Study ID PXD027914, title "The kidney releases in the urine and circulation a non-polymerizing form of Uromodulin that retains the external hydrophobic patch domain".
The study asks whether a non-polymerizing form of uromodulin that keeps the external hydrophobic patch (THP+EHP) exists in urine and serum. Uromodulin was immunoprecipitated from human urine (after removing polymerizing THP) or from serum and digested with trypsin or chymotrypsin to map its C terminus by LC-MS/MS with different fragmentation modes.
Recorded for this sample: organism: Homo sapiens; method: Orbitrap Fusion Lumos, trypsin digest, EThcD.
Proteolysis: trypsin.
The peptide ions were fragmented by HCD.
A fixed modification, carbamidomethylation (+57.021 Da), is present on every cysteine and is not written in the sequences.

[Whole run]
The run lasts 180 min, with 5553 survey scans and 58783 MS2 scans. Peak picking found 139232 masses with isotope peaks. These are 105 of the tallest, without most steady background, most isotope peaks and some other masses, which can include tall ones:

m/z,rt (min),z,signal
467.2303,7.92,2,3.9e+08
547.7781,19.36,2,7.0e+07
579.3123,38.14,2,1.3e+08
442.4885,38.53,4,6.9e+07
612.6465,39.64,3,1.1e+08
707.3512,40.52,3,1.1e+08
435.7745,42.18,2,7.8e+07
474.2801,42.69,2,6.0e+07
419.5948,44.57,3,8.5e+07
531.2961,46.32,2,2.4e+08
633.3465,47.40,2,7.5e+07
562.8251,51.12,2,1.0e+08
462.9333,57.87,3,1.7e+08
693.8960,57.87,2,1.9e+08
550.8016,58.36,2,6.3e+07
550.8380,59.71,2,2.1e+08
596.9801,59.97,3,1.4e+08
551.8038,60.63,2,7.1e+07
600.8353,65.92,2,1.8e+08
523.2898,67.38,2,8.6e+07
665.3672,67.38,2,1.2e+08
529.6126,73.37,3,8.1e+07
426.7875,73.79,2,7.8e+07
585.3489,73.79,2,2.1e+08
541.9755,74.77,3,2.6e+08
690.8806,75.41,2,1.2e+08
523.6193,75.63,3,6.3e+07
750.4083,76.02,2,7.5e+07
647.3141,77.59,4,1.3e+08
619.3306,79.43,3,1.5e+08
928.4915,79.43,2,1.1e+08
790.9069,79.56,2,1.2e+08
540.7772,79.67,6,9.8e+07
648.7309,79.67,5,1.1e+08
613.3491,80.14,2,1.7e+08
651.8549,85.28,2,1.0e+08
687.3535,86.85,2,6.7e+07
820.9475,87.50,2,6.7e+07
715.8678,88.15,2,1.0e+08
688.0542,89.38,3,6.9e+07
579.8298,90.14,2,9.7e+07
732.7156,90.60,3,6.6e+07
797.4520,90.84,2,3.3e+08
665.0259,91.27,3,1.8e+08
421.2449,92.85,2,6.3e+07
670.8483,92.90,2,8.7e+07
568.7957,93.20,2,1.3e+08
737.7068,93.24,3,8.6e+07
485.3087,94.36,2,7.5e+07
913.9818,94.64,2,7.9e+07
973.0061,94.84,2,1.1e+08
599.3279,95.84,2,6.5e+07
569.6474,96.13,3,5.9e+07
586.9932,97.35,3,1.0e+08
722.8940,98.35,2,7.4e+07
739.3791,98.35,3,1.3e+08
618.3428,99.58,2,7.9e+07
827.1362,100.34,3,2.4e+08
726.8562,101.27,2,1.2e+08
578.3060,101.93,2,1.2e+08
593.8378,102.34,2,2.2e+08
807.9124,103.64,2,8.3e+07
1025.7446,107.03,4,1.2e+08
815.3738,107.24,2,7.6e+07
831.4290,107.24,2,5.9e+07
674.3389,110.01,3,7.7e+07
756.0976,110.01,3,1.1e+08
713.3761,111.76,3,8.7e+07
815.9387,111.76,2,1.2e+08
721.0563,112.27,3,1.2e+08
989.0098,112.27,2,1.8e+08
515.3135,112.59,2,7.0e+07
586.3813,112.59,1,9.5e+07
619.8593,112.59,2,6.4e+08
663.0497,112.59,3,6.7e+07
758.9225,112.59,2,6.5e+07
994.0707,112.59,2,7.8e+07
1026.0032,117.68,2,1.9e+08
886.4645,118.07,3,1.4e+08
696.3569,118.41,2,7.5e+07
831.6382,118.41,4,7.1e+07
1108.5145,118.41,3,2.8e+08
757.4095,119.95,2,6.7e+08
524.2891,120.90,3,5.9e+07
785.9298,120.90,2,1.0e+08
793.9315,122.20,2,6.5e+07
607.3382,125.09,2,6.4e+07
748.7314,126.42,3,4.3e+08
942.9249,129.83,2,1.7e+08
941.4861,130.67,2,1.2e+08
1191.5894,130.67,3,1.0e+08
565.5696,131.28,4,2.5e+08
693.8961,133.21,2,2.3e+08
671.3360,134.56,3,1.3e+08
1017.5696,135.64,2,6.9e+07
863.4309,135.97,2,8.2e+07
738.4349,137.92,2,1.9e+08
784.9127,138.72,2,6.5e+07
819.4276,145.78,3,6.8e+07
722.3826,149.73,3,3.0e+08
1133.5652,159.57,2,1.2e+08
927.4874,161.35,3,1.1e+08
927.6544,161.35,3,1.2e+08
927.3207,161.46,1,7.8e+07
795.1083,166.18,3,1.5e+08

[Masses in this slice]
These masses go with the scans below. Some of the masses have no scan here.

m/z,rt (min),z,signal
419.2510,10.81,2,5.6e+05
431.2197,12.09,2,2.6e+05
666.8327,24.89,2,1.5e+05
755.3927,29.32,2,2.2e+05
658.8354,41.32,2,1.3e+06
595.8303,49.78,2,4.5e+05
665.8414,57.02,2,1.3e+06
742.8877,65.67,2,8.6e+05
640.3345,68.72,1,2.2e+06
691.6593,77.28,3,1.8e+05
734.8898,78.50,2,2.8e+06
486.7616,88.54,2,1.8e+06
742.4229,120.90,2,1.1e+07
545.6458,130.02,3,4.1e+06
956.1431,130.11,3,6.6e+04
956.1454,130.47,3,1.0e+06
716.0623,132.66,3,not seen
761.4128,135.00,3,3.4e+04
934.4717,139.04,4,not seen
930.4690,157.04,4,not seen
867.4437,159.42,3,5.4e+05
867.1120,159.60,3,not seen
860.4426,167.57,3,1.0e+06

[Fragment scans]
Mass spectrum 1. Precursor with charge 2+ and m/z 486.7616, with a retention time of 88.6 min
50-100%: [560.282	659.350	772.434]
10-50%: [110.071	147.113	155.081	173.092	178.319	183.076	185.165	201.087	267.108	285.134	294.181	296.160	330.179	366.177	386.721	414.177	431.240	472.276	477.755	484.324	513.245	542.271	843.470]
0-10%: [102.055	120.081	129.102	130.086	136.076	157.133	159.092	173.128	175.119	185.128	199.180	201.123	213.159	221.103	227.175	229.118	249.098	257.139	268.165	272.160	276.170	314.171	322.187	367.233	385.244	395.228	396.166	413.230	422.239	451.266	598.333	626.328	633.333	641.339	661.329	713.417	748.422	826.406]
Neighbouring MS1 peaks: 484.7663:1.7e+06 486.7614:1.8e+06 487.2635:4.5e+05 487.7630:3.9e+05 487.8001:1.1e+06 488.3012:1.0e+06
ID: EAILDHFK
How sure: 0.99
Matched peaks: a(1) at 102.055; H immonium at 110.071; F immonium at 120.081; y(1)-H2O at 129.102; y(1)-NH3 at 130.086; y(1) at 147.113; int(AI-CO) at 157.133; a(2) at 173.092; b(2)-H2O at 183.076; int(AI) at 185.128; int(IL-CO) at 199.180; b(2) at 201.087; int(LD-CO) at 201.123; int(IL) at 227.175; int(LD) at 229.118; int(HF-CO) at 257.139; y(2)-H2O at 276.170; int(HF) at 285.134; y(2) at 294.181; b(3)-H2O at 296.160; b(3) at 314.171; y(5)²⁺ at 330.179; int(LDH) at 366.177; y(6)²⁺ at 386.721; y(7)-H2O²⁺ at 413.230; y(7)²⁺ at 422.239; y(3) at 431.240; precursor-H2O²⁺ at 477.755; int(LDHF) at 513.245; y(5)-H2O at 641.339; y(5) at 659.350; b(6)-H2O at 661.329; y(6) at 772.434; b(7) at 826.406; y(7) at 843.470

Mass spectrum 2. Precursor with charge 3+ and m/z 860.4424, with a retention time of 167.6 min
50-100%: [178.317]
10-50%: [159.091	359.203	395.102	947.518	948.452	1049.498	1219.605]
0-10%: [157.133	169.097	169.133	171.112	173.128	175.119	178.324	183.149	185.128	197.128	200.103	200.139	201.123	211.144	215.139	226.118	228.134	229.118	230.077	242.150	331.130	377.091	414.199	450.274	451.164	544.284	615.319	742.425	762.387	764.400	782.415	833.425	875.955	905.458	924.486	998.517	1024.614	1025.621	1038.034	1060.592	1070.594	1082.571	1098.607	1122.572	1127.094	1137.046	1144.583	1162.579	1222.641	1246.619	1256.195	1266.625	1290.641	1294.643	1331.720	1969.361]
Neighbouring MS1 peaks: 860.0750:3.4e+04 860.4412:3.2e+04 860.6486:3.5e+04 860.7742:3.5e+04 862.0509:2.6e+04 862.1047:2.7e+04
ID: DNPPPGVSLDAILAGLTDAFAGQPSR
How sure: 0.99
Matched peaks: y(1) at 175.119; b(2) at 230.077; int(LAG) at 242.150; y(3) at 359.203; y(5) at 544.284; y(6) at 615.319; y(7) at 762.387; y(8) at 833.425; y(9) at 948.452; y(10) at 1049.498; y(23)²⁺ at 1127.094; y(11)-H2O at 1144.583; y(11) at 1162.579; y(12) at 1219.605; y(13) at 1290.641

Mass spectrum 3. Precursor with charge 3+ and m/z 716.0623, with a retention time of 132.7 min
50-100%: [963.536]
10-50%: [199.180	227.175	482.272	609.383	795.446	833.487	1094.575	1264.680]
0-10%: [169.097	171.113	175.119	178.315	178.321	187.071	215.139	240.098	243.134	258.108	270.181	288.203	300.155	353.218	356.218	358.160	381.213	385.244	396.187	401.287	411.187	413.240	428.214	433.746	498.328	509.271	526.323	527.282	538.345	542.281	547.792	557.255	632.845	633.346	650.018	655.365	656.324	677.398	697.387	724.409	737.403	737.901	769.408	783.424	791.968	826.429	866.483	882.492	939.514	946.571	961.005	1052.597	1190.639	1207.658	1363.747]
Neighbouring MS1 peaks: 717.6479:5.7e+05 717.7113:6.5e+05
ID: ILEGLEQVGLMPAADAHLLR
How sure: 0.99
Matched peaks: int(PA) at 169.097; int(GL) at 171.113; y(1) at 175.119; int(EG) at 187.071; a(2) at 199.180; int(LE-CO) at 215.139; b(2) at 227.175; int(EQ-H2O) at 240.098; int(LE) at 243.134; int(EQ) at 258.108; int(VGL) at 270.181; y(2) at 288.203; int(LEG) at 300.155; b(3) at 356.218; a(4) at 385.244; y(3) at 401.287; b(4) at 413.240; int(GLEQ) at 428.214; y(8)²⁺ at 433.746; y(9)²⁺ at 482.272; a(5) at 498.328; b(5) at 526.323; y(4) at 538.345; y(10)²⁺ at 547.792; y(5) at 609.383; y(12)²⁺ at 632.845; y(12)²⁺ 13C at 633.346; b(6) at 655.365; y(6) at 724.409; y(14)-H2O²⁺ at 737.403; y(14)-NH3²⁺ at 737.901; b(7) at 783.424; y(7) at 795.446; y(8) at 866.483; b(8) at 882.492; b(9) at 939.514; y(9) at 963.536; b(10) at 1052.597; y(10) at 1094.575; y(11)-NH3 at 1190.639; y(11) at 1207.658; y(12) at 1264.680; y(13) at 1363.747

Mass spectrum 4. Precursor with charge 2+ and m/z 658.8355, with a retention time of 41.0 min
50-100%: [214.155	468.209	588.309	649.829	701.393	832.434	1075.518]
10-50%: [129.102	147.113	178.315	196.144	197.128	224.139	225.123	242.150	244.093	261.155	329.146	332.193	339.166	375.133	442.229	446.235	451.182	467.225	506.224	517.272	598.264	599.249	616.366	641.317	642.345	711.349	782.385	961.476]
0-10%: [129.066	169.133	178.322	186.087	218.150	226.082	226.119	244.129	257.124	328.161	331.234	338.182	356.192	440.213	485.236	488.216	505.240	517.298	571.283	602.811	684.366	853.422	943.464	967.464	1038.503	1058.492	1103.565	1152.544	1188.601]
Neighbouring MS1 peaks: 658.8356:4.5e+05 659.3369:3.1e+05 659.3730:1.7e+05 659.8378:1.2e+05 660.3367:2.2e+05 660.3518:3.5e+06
ID: QLNEMIAANANK
How sure: 0.99
Matched peaks: y(1)-H2O at 129.102; y(1) at 147.113; int(AN) at 186.087; a(2) at 214.155; b(2)-H2O at 224.139; b(2)-NH3 at 225.123; int(NE-H2O) at 226.082; b(2) at 242.150; int(NE) at 244.093; y(2)-NH3 at 244.129; int(AAN) at 257.124; y(2) at 261.155; int(AANA) at 328.161; y(3) at 332.193; b(3)-H2O at 338.182; b(3)-NH3 at 339.166; b(3) at 356.192; int(NEM) at 375.133; y(4) at 446.235; b(4)-H2O at 467.225; b(4)-NH3 at 468.209; b(4) at 485.236; int(LNEM) at 488.216; y(5) at 517.272; y(6)-NH3 at 571.283; y(6) at 588.309; b(5)-H2O at 598.264; b(5)-NH3 at 599.249; precursor-H2O²⁺ at 649.829; y(7)-NH3 at 684.366; y(7) at 701.393; b(6)-H2O at 711.349; b(7)-H2O at 782.385; y(8) at 832.434; b(8)-H2O at 853.422; y(9)-H2O at 943.464; y(9) at 961.476; b(9)-H2O at 967.464; b(10)-H2O at 1038.503; y(10)-NH3 at 1058.492; y(10) at 1075.518; b(11)-H2O at 1152.544; y(11) at 1188.601

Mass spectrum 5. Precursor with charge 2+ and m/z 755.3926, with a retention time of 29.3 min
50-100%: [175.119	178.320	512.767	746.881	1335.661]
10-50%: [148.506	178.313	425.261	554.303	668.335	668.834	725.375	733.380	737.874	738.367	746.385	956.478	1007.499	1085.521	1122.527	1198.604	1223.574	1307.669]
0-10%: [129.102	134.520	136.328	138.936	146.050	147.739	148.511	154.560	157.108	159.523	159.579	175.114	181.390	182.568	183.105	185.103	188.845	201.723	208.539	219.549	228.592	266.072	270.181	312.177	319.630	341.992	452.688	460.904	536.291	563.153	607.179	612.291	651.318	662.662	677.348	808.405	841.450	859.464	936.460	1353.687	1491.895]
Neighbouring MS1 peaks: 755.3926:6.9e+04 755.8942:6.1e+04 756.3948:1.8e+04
ID: GVLTDAQRDELHR
How sure: 0.99
Matched peaks: a(2) at 129.102; y(1)-H2O at 157.108; y(1) at 175.119; b(3) at 270.181; y(2) at 312.177; y(3) at 425.261; y(8)²⁺ at 512.767; y(4)-H2O at 536.291; y(4) at 554.303; y(10)-NH3²⁺ at 612.291; y(5)-H2O at 651.318; b(12)²⁺ at 668.335; y(11)-NH3²⁺ at 668.834; y(11)²⁺ at 677.348; precursor-H2O²⁺ at 746.385; precursor-NH3²⁺ at 746.881; y(6)-NH3 at 808.405; b(8) at 841.450; y(7)-NH3 at 936.460; b(9) at 956.478; y(8)-NH3 at 1007.499; b(10) at 1085.521; y(9)-NH3 at 1122.527; b(11) at 1198.604; y(10)-NH3 at 1223.574; a(12) at 1307.669; b(12) at 1335.661; y(11) at 1353.687

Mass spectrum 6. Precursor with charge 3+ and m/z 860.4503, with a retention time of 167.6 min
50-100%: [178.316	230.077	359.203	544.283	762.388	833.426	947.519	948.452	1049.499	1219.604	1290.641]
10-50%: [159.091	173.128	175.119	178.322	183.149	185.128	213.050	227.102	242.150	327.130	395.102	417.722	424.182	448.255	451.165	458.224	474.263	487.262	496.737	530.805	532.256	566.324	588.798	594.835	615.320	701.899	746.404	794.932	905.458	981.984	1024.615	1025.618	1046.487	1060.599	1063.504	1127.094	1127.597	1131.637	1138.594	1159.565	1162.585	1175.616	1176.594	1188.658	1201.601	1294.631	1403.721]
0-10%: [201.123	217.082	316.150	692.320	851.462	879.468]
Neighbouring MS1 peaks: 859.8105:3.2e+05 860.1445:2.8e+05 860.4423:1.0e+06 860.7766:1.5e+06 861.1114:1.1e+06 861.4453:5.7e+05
Same precursor as scan 2 and at about the same time. The peaks in common include that scan's y(7), y(8), y(9), y(10), y(11), y(12), y(13) and y(23)²⁺.
ID: DNPPPGVSLDAILAGLTDAFAGQPSR
How sure: 0.90
Matched peaks: int(SL-CO) at 173.128; y(1) at 175.119; int(AI) at 185.128; int(SL) at 201.123; b(2)-NH3 at 213.050; int(TD) at 217.082; b(2) at 230.077; int(LAG) at 242.150; int(SLD) at 316.150; b(3) at 327.130; y(3) at 359.203; b(4) at 424.182; int(PPPGV) at 448.255; y(4) at 487.262; y(5) at 544.283; y(6) at 615.320; y(7) at 762.388; y(8) at 833.426; y(9) at 948.452; b(11)-NH3 at 1046.487; y(10) at 1049.499; b(11) at 1063.504; y(23)²⁺ at 1127.094; y(23)²⁺ 13C at 1127.597; b(12)-NH3 at 1159.565; y(11) at 1162.585; y(24)²⁺ at 1175.616; b(12) at 1176.594; y(12)-H2O at 1201.601; y(12) at 1219.604; y(13) at 1290.641; y(14) at 1403.721

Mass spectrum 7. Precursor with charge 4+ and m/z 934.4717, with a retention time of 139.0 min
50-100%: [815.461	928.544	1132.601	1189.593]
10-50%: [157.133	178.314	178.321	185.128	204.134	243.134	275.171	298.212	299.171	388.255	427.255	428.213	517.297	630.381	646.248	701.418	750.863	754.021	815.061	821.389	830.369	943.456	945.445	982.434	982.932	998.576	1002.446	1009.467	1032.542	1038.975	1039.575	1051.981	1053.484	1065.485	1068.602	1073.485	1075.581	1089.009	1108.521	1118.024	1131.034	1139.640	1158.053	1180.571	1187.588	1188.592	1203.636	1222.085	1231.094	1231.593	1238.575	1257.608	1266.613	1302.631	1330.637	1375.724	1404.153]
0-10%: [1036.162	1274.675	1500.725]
ID: ALIEQCDIPVFHDDQHGTAIVTAAGM[+15.9949]INALEIAGK
How sure: 0.50
Also possible: ALIEQCDIPVFHDDQHGTAIVTAAGM[+15.9949]LNALELAGK [0.50]
I/L variants: identical fragment masses.
Matched peaks (top candidate): a(2) at 157.133; b(2) at 185.128; y(2) at 204.134; int(IE) at 243.134; y(3) at 275.171; b(3) at 298.212; int(INA) at 299.171; y(4) at 388.255; b(4) at 427.255; int(NALE) at 428.213; y(5) at 517.297; y(6) at 630.381; y(7) at 701.418; y(8) at 815.461; b(7) at 830.369; y(9) at 928.544; b(8) at 943.456; y(21)-H2O²⁺ at 1032.542; b(18)²⁺ at 1038.975; b(19)-H2O²⁺ at 1065.485; y(11)-CH4SO at 1068.602; y(10) at 1075.581; b(20)²⁺ at 1131.034; y(11) at 1132.601; y(12)-CH4SO at 1139.640; b(21)²⁺ at 1180.571; y(12) at 1203.636; b(22)-H2O²⁺ at 1222.085; b(22)²⁺ at 1231.094; b(22)²⁺ 13C at 1231.593; b(23)-H2O²⁺ at 1257.608; b(23)²⁺ at 1266.613; y(13) at 1274.675; b(25)²⁺ at 1330.637; y(14) at 1375.724; b(26)²⁺ at 1404.153

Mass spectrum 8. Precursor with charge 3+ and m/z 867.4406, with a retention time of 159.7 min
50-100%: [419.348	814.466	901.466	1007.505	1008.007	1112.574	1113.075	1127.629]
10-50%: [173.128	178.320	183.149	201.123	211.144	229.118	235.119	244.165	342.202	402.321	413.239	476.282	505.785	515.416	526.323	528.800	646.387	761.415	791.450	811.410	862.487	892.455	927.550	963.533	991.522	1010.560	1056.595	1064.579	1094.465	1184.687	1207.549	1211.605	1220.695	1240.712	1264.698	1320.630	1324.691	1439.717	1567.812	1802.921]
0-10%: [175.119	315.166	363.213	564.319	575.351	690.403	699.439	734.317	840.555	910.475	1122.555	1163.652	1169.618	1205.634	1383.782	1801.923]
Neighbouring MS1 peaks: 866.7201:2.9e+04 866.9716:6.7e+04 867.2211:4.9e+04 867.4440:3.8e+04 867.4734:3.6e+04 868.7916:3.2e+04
ID: TVNFSDVGWTDITVTTATTSEILK picked at isotope +1
How sure: 0.85
Also possible: TVN[+0.9840]FSDVGWTDITVTTATTSEILK [0.05]
Deamidation and a 13C precursor both add about 1 Da.
Matched peaks (top candidate): a(2) at 173.128; b(2) at 201.123; b(3) at 315.166; y(6) at 690.403; y(7) at 791.450; y(8) at 862.487; y(17)-NH3²⁺ at 910.475; y(9) at 963.533; y(10) at 1064.579; y(11) at 1163.652; y(12) at 1264.698

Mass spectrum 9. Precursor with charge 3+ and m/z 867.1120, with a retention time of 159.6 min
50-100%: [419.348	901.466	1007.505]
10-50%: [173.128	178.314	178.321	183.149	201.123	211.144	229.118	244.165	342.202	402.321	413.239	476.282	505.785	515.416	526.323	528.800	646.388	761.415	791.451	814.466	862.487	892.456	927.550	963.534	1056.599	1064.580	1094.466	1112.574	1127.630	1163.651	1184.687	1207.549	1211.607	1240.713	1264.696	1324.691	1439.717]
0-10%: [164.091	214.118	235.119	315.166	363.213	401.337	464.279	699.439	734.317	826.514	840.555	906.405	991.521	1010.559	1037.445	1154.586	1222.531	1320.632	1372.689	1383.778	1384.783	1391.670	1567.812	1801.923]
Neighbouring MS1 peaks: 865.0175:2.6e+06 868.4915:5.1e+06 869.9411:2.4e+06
ID: TVNFSDVGWTDITVTTATTSEILK
How sure: 0.90
Matched peaks: a(2) at 173.128; b(2) at 201.123; b(3) at 315.166; y(7) at 791.451; y(8) at 862.487; y(9) at 963.534; y(10) at 1064.580; y(11) at 1163.651; b(11) at 1222.531; y(12) at 1264.696
Likely co-fragmented peptide: KVVSTLADIEALPIPDPHKDLGYVMDAVSTIR (4+, m/z 866.72): y(4) at 476.282; y(6) at 646.388; b(7) at 699.439; y(7) at 761.415; b(8) at 814.466; y(8) at 892.456; b(9) at 927.550; y(9) at 991.521; b(10) at 1056.599; b(11) at 1127.630; y(10) at 1154.586; y(11) at 1211.607; b(12) at 1240.713; y(12) at 1324.691; y(13) at 1439.717; y(14) at 1567.812; y(16) at 1801.923

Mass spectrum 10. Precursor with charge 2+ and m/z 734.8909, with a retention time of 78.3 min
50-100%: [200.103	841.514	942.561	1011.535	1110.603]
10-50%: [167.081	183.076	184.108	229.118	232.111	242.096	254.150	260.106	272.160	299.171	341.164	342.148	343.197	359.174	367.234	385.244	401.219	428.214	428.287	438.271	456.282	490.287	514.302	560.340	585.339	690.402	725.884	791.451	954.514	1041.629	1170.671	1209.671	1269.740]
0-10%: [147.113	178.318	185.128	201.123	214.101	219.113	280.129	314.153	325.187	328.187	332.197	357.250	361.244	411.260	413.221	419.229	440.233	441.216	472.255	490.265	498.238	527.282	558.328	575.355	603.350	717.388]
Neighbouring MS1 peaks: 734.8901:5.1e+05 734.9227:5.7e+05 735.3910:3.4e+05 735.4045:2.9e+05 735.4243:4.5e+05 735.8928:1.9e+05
ID: QMVVGYTTVETLK
How sure: 0.99
Matched peaks: y(1) at 147.113; a(2) at 232.111; b(2)-H2O at 242.096; b(2) at 260.106; b(3)-H2O at 341.164; b(3)-NH3 at 342.148; b(3) at 359.174; y(3) at 361.244; int(VVGY) at 419.229; b(4)-H2O at 440.233; b(4)-NH3 at 441.216; y(4) at 490.287; b(5)-NH3 at 498.238; y(6) at 690.402; precursor-H2O²⁺ at 725.884; y(7) at 791.451; y(8) at 954.514; y(9) at 1011.535; y(10) at 1110.603; y(11) at 1209.671

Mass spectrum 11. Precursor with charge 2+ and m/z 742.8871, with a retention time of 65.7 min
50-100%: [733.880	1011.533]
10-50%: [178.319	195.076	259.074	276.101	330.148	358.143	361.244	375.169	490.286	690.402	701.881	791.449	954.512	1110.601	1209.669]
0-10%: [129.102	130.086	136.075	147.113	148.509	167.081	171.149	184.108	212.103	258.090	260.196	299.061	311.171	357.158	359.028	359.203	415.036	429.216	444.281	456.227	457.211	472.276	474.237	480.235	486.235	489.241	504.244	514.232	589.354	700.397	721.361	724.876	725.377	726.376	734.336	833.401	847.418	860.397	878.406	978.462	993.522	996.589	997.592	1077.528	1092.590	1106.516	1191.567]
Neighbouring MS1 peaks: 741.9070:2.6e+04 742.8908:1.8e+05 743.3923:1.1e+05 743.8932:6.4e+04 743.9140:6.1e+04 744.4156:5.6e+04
Compared with scan 10, this peptide measures about 15.99 Da heavier. The peaks in common include that scan's y(3), y(4), y(6), y(7), y(8), y(9), y(10) and y(11). Shifted by that mass: that scan's b(2) to 276.101, b(3) to 375.169.
ID: QM[+15.9949]VVGYTTVETLK
How sure: 0.99
Matched peaks: y(1)-H2O at 129.102; y(1)-NH3 at 130.086; Y immonium at 136.075; y(1) at 147.113; b(2)-CH4SO at 212.103; b(2)-H2O at 258.090; b(2)-NH3 at 259.074; y(2) at 260.196; b(2) at 276.101; b(3)-CH4SO at 311.171; b(3)-H2O at 357.158; b(3)-NH3 at 358.143; y(3) at 361.244; b(3) at 375.169; b(4)-H2O at 456.227; b(4)-NH3 at 457.211; y(4)-H2O at 472.276; b(4) at 474.237; y(4) at 490.286; b(5)-NH3 at 514.232; y(5) at 589.354; y(6) at 690.402; precursor-H2O²⁺ at 733.880; y(7) at 791.449; b(8)-H2O at 878.406; y(8) at 954.512; b(9)-NH3 at 978.462; y(9)-H2O at 993.522; y(9) at 1011.533; y(10)-H2O at 1092.590; b(10)-H2O at 1106.516; y(10) at 1110.601; y(11) at 1209.669

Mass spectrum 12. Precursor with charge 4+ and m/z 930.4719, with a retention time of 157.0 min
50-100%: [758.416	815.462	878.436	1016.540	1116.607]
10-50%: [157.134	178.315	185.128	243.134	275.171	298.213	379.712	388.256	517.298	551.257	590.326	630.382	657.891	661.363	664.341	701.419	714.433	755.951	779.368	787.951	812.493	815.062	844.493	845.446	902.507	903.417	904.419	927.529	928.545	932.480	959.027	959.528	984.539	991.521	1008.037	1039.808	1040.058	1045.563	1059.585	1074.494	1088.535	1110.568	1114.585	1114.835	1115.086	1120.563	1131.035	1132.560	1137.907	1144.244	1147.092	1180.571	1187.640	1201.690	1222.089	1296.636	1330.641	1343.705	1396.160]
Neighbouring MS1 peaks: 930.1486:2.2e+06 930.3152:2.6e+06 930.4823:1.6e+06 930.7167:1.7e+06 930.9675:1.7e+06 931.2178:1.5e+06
ID: ALIEQCDIPVFHDDQHGTAIVTAAGMINALEIAGK
How sure: 0.45
Also possible: ALIEQCDIPVFHDDQHGTAIVTAAGMLNALELAGK [0.45]
I/L variants: identical fragment masses.
Matched peaks (top candidate): a(2) at 157.134; b(2) at 185.128; y(3) at 275.171; b(3) at 298.213; y(4) at 388.256; y(5) at 517.298; y(6) at 630.382; y(7) at 701.419; y(8) at 815.462; y(9) at 928.545; y(10) at 1059.585; b(19)²⁺ at 1074.494; y(11) at 1116.607; b(20)²⁺ at 1131.035; b(21)²⁺ at 1180.571; y(12) at 1187.640; b(22)-H2O²⁺ at 1222.089; b(25)²⁺ at 1330.641; b(26)²⁺ at 1396.160

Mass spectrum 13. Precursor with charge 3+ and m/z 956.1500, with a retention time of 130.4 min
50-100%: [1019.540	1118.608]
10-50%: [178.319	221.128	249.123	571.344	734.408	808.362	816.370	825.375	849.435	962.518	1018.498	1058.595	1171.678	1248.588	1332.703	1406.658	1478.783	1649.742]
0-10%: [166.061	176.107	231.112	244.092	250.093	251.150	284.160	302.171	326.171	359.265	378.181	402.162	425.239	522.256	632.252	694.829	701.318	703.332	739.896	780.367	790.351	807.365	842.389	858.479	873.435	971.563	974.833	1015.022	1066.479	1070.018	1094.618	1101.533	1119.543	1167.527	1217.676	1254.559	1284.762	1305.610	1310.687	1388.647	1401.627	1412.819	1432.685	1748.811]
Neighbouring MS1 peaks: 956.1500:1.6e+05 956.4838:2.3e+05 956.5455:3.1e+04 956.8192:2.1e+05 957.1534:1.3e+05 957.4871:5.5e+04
ID: FTFSTSHPLTEGTQDVVGIDYPDLVK
How sure: 0.90
Matched peaks: a(2) at 221.128; b(2)-H2O at 231.112; int(QD) at 244.092; b(2) at 249.123; int(PDL) at 326.171; y(3) at 359.265; b(3)-H2O at 378.181; int(GTQD) at 402.162; int(PDLV) at 425.239; y(5) at 571.344; b(13)-H2O²⁺ at 694.829; y(6) at 734.408; a(7) at 780.367; b(7)-H2O at 790.351; b(7) at 808.362; b(15)-H2O²⁺ at 816.370; b(15)²⁺ at 825.375; y(7) at 849.435; y(24)³⁺ at 873.435; y(8) at 962.518; b(9) at 1018.498; y(9) at 1019.540; b(10)-H2O at 1101.533; y(10) at 1118.608; b(10) at 1119.543; y(11) at 1217.676; b(11) at 1248.588; b(12) at 1305.610; y(12) at 1332.703; b(13)-H2O at 1388.647; b(13) at 1406.658; b(15) at 1649.742; b(16) at 1748.811

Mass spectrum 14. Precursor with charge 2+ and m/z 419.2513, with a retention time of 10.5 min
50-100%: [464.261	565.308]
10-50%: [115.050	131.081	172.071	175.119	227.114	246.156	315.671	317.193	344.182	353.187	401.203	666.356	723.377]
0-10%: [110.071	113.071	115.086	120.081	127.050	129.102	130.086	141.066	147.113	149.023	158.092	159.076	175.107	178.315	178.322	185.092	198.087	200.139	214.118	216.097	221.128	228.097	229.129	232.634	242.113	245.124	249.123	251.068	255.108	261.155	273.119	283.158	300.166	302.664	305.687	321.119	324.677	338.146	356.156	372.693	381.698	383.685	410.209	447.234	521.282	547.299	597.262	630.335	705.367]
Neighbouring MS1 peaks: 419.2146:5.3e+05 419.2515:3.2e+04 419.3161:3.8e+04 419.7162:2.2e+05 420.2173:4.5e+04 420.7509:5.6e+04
ID: NLHVIGGK
How sure: 0.90
Matched peaks: H immonium at 110.071; y(1)-H2O at 129.102; y(1)-NH3 at 130.086; y(1) at 147.113; a(2) at 200.139; b(4)²⁺ at 232.634; y(3) at 261.155; y(6)²⁺ at 305.687; b(4)-NH3 at 447.234; b(4) at 464.261

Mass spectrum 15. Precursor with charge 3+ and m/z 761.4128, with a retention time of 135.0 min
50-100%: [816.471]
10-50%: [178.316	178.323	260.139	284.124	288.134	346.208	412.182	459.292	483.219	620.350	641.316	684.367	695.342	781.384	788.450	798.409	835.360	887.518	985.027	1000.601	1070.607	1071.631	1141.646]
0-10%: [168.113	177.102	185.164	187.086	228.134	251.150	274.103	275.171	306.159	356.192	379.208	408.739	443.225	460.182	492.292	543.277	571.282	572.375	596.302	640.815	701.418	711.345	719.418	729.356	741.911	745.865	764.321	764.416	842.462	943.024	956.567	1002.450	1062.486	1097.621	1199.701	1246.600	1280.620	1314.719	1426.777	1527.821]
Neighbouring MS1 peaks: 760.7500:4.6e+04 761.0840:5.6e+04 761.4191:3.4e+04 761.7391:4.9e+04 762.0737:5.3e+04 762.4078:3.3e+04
ID: LNQSQLNPADQALVSELLAQK picked at isotope +2
How sure: 0.99
Matched peaks: b(2) at 228.134; y(2) at 275.171; int(PAD) at 284.124; y(3) at 346.208; b(3) at 356.192; int(PADQ) at 412.182; b(4) at 443.225; y(4) at 459.292; int(PADQA) at 483.219; y(9)-NH3²⁺ at 492.292; b(5) at 571.282; y(5) at 572.375; int(PADQAL) at 596.302; b(6) at 684.367; y(6) at 701.418; y(14)²⁺ at 741.911; b(7)-NH3 at 781.384; y(7) at 788.450; b(7) at 798.409; y(8) at 887.518; y(9) at 1000.601; y(10) at 1071.631; y(11) at 1199.701; b(12) at 1280.620; y(12) at 1314.719

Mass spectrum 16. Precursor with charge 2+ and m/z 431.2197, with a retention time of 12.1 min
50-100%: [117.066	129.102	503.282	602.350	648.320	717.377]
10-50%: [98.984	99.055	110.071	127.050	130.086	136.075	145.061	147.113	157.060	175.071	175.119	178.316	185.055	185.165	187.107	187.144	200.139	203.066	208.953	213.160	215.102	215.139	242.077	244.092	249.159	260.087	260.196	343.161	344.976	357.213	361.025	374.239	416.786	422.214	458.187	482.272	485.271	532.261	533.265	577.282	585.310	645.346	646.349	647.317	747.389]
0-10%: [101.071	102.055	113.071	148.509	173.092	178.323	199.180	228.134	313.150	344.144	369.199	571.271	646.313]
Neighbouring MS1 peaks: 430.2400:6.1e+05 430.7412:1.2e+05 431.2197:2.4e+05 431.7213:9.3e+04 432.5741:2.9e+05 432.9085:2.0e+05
ID: GSDVENLK
How sure: 0.99
Matched peaks: E immonium at 102.055; a(2) at 117.066; b(2)-H2O at 127.050; y(1)-H2O at 129.102; y(1)-NH3 at 130.086; b(2) at 145.061; y(1) at 147.113; b(3)-H2O at 242.077; b(3) at 260.087; y(2) at 260.196; int(VEN) at 343.161; int(DVE) at 344.144; y(3)-NH3 at 357.213; y(3) at 374.239; precursor-H2O²⁺ at 422.214; int(DVEN) at 458.187; y(4)-H2O at 485.271; y(4) at 503.282; y(5) at 602.350; y(6) at 717.377

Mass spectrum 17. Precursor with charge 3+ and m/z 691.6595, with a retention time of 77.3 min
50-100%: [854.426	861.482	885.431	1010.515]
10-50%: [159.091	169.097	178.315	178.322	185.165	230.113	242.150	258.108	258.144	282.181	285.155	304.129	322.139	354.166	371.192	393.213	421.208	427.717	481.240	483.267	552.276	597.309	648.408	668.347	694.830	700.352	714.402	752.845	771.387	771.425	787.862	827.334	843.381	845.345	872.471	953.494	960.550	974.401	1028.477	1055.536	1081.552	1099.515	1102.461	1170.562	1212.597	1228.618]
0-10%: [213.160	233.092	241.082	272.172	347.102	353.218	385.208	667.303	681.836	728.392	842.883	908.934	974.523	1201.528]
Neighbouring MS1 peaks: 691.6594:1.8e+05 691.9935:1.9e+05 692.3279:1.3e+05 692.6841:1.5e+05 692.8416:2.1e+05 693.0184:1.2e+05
ID: QELQADCFAGVWANHAQK
How sure: 0.99
Matched peaks: W immonium at 159.091; a(2) at 230.113; b(2)-NH3 at 241.082; int(LQ) at 242.150; b(2) at 258.108; y(2)-NH3 at 258.144; int(ADC) at 347.102; b(3)-NH3 at 354.166; b(3) at 371.192; y(7)²⁺ at 427.717; b(4)-H2O at 481.240; y(4) at 483.267; b(5)-H2O at 552.276; y(5) at 597.309; b(6)-H2O at 667.303; y(6) at 668.347; y(12)²⁺ at 694.830; y(14)²⁺ at 787.862; b(7)-H2O at 827.334; y(15)-H2O²⁺ at 842.883; y(15)-NH3²⁺ at 843.381; b(7) at 845.345; y(7) at 854.426; y(8) at 953.494; b(8)-H2O at 974.401; y(9) at 1010.515; y(10) at 1081.552; b(10)-H2O at 1102.461; b(11)-H2O at 1201.528; y(11) at 1228.618
Likely co-fragmented peptide: LVDGINAGAWNPR (2+, m/z 691.86): b(2) at 213.160; y(2) at 272.172; b(4) at 385.208; y(6) at 700.352; y(7) at 771.387; y(8) at 885.431; y(10) at 1055.536; y(11) at 1170.562

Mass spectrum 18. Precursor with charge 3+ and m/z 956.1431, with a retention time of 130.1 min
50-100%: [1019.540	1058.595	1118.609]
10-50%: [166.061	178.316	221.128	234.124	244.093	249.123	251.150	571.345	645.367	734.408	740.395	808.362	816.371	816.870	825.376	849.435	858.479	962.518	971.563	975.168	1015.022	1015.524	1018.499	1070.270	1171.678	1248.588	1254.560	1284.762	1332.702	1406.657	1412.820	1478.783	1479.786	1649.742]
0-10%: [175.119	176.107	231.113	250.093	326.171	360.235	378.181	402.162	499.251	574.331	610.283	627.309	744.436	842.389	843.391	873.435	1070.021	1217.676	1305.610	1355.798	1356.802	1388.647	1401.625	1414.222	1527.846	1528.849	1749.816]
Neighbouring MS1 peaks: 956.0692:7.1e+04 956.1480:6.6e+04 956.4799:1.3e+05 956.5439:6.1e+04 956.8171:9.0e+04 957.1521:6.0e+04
Same precursor as scan 13 and at about the same time. The peaks in common include that scan's y(6), y(7), y(8), y(9), y(10), y(11), y(12) and y(24)³⁺.
ID: FTFSTSHPLTEGTQDVVGIDYPDLVK
How sure: 0.99
Matched peaks: a(2) at 221.128; b(2)-H2O at 231.113; int(QD) at 244.093; b(2) at 249.123; int(PDL) at 326.171; b(3)-H2O at 378.181; int(GTQD) at 402.162; y(5) at 571.345; y(6) at 734.408; b(7) at 808.362; b(15)-H2O²⁺ at 816.371; b(15)-H2O²⁺ 13C at 816.870; b(15)²⁺ at 825.376; y(7) at 849.435; y(24)³⁺ at 873.435; y(8) at 962.518; b(9) at 1018.499; y(9) at 1019.540; y(10) at 1118.609; y(11) at 1217.676; b(11) at 1248.588; b(12) at 1305.610; y(12) at 1332.702; b(13)-H2O at 1388.647; b(13) at 1406.657; b(15) at 1649.742

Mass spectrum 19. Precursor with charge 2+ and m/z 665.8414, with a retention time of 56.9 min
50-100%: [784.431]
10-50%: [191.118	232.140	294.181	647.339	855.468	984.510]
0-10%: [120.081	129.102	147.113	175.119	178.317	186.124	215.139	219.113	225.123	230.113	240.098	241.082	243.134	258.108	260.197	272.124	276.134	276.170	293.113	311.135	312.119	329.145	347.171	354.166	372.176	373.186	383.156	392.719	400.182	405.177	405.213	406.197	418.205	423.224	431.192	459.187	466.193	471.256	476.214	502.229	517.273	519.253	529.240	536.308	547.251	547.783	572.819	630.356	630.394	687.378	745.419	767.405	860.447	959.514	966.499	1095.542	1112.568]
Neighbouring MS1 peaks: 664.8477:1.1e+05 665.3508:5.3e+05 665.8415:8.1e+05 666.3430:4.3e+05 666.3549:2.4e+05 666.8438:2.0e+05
ID: AFQEAPGLVADGR
How sure: 0.99
Matched peaks: F immonium at 120.081; y(1) at 175.119; a(2) at 191.118; b(2) at 219.113; int(QE-CO) at 230.113; y(2) at 232.140; int(QE-H2O) at 240.098; int(QE) at 258.108; int(FQ) at 276.134; int(QEA-H2O) at 311.135; int(QEA) at 329.145; b(3) at 347.171; y(8)²⁺ at 392.719; int(FQE) at 405.177; y(4) at 418.205; b(4)-NH3 at 459.187; b(4) at 476.214; y(5) at 517.273; a(5) at 519.253; b(5)-H2O at 529.240; b(5) at 547.251; y(11)-H2O²⁺ at 547.783; y(6) at 630.356; y(7) at 687.378; y(8)-NH3 at 767.405; y(8) at 784.431; y(9) at 855.468; b(10)-H2O at 966.499; b(10) at 984.510; y(11)-NH3 at 1095.542; y(11) at 1112.568

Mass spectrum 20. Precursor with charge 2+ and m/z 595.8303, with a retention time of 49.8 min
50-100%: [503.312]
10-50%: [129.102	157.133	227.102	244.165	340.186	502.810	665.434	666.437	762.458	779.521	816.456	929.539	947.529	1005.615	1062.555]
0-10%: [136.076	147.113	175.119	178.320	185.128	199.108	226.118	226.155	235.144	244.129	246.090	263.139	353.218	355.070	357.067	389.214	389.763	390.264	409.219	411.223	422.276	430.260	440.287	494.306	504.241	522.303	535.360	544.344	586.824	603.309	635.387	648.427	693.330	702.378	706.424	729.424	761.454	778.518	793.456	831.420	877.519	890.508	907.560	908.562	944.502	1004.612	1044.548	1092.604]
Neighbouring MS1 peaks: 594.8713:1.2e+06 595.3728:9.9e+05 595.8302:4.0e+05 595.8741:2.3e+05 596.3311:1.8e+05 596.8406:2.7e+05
ID: KDGPSALIFSR
How sure: 0.99
Matched peaks: y(1) at 175.119; b(2)-H2O at 226.118; b(2)-NH3 at 227.102; b(2) at 244.129; y(3) at 409.219; y(4) at 522.303; precursor-H2O²⁺ at 586.824; y(5) at 635.387; y(6) at 706.424; y(7) at 793.456; y(8) at 890.508; y(9) at 947.529; y(10)-H2O at 1044.548; y(10) at 1062.555
Likely co-fragmented peptide: AIPELPKPVPK (2+, m/z 594.87): y(1) at 147.113; b(2) at 185.128; y(2) at 244.165; b(4) at 411.223; y(4) at 440.287; y(6) at 665.434; y(7) at 778.518; y(8) at 907.560; y(9) at 1004.612

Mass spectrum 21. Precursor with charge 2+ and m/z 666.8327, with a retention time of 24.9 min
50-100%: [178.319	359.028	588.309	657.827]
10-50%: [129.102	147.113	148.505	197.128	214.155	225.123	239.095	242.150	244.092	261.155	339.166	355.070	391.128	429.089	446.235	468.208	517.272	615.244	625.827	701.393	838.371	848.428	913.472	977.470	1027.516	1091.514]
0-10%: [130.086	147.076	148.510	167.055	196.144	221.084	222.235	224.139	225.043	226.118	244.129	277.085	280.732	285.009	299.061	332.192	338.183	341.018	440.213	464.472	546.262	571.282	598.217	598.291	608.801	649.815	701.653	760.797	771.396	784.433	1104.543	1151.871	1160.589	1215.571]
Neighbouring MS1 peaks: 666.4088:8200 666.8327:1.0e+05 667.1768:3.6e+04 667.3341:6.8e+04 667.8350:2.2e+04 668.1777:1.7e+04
Compared with scan 4, the neutral mass is about 15.99 Da heavier. The peaks in common include scan 4's b(2), y(1), y(2), y(3), y(4), y(5), y(6) and y(7). Moved by the same mass: scan 4's y(8) to 848.428, y(9) to 977.470, y(10) to 1091.514.
ID: QLNEM[+15.9949]IAANANK
How sure: 0.99
Matched peaks: y(1)-H2O at 129.102; y(1)-NH3 at 130.086; y(1) at 147.113; a(2) at 214.155; b(2)-H2O at 224.139; b(2)-NH3 at 225.123; b(2) at 242.150; int(NE) at 244.092; y(2)-NH3 at 244.129; y(2) at 261.155; int(EM[+15.9949]) at 277.085; y(3) at 332.192; b(3)-H2O at 338.183; b(3)-NH3 at 339.166; int(NEM[+15.9949]) at 391.128; y(4) at 446.235; b(4)-NH3 at 468.208; y(5) at 517.272; y(10)²⁺ at 546.262; y(6)-NH3 at 571.282; y(6) at 588.309; b(5)-NH3 at 615.244; precursor-H2O²⁺ at 657.827; y(7) at 701.393; y(8)-CH4SO at 784.433; y(8) at 848.428; y(9)-CH4SO at 913.472; y(9) at 977.470; y(10)-CH4SO at 1027.516; y(10) at 1091.514

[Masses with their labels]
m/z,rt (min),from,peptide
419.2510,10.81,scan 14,NLHVIGGK
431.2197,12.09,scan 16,GSDVENLK
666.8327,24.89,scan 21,QLNEM[+15.9949]IAANANK
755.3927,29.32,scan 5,GVLTDAQRDELHR
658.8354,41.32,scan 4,QLNEMIAANANK
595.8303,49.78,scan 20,KDGPSALIFSR
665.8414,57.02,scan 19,AFQEAPGLVADGR
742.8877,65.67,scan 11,QM[+15.9949]VVGYTTVETLK
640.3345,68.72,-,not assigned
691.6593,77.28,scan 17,QELQADCFAGVWANHAQK
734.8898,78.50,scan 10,QMVVGYTTVETLK
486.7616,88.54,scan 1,EAILDHFK
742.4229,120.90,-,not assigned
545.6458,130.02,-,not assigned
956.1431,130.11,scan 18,FTFSTSHPLTEGTQDVVGIDYPDLVK
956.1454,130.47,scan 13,FTFSTSHPLTEGTQDVVGIDYPDLVK
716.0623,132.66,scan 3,ILEGLEQVGLMPAADAHLLR
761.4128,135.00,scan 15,LNQSQLNPADQALVSELLAQK picked at isotope +2
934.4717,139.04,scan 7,ALIEQCDIPVFHDDQHGTAIVTAAGM[+15.9949]INALEIAGK (I or L uncertain)
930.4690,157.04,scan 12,ALIEQCDIPVFHDDQHGTAIVTAAGMINALEIAGK (I or L uncertain)
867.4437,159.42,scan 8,TVNFSDVGWTDITVTTATTSEILK picked at isotope +1
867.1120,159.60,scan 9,TVNFSDVGWTDITVTTATTSEILK
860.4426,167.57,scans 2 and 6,DNPPPGVSLDAILAGLTDAFAGQPSR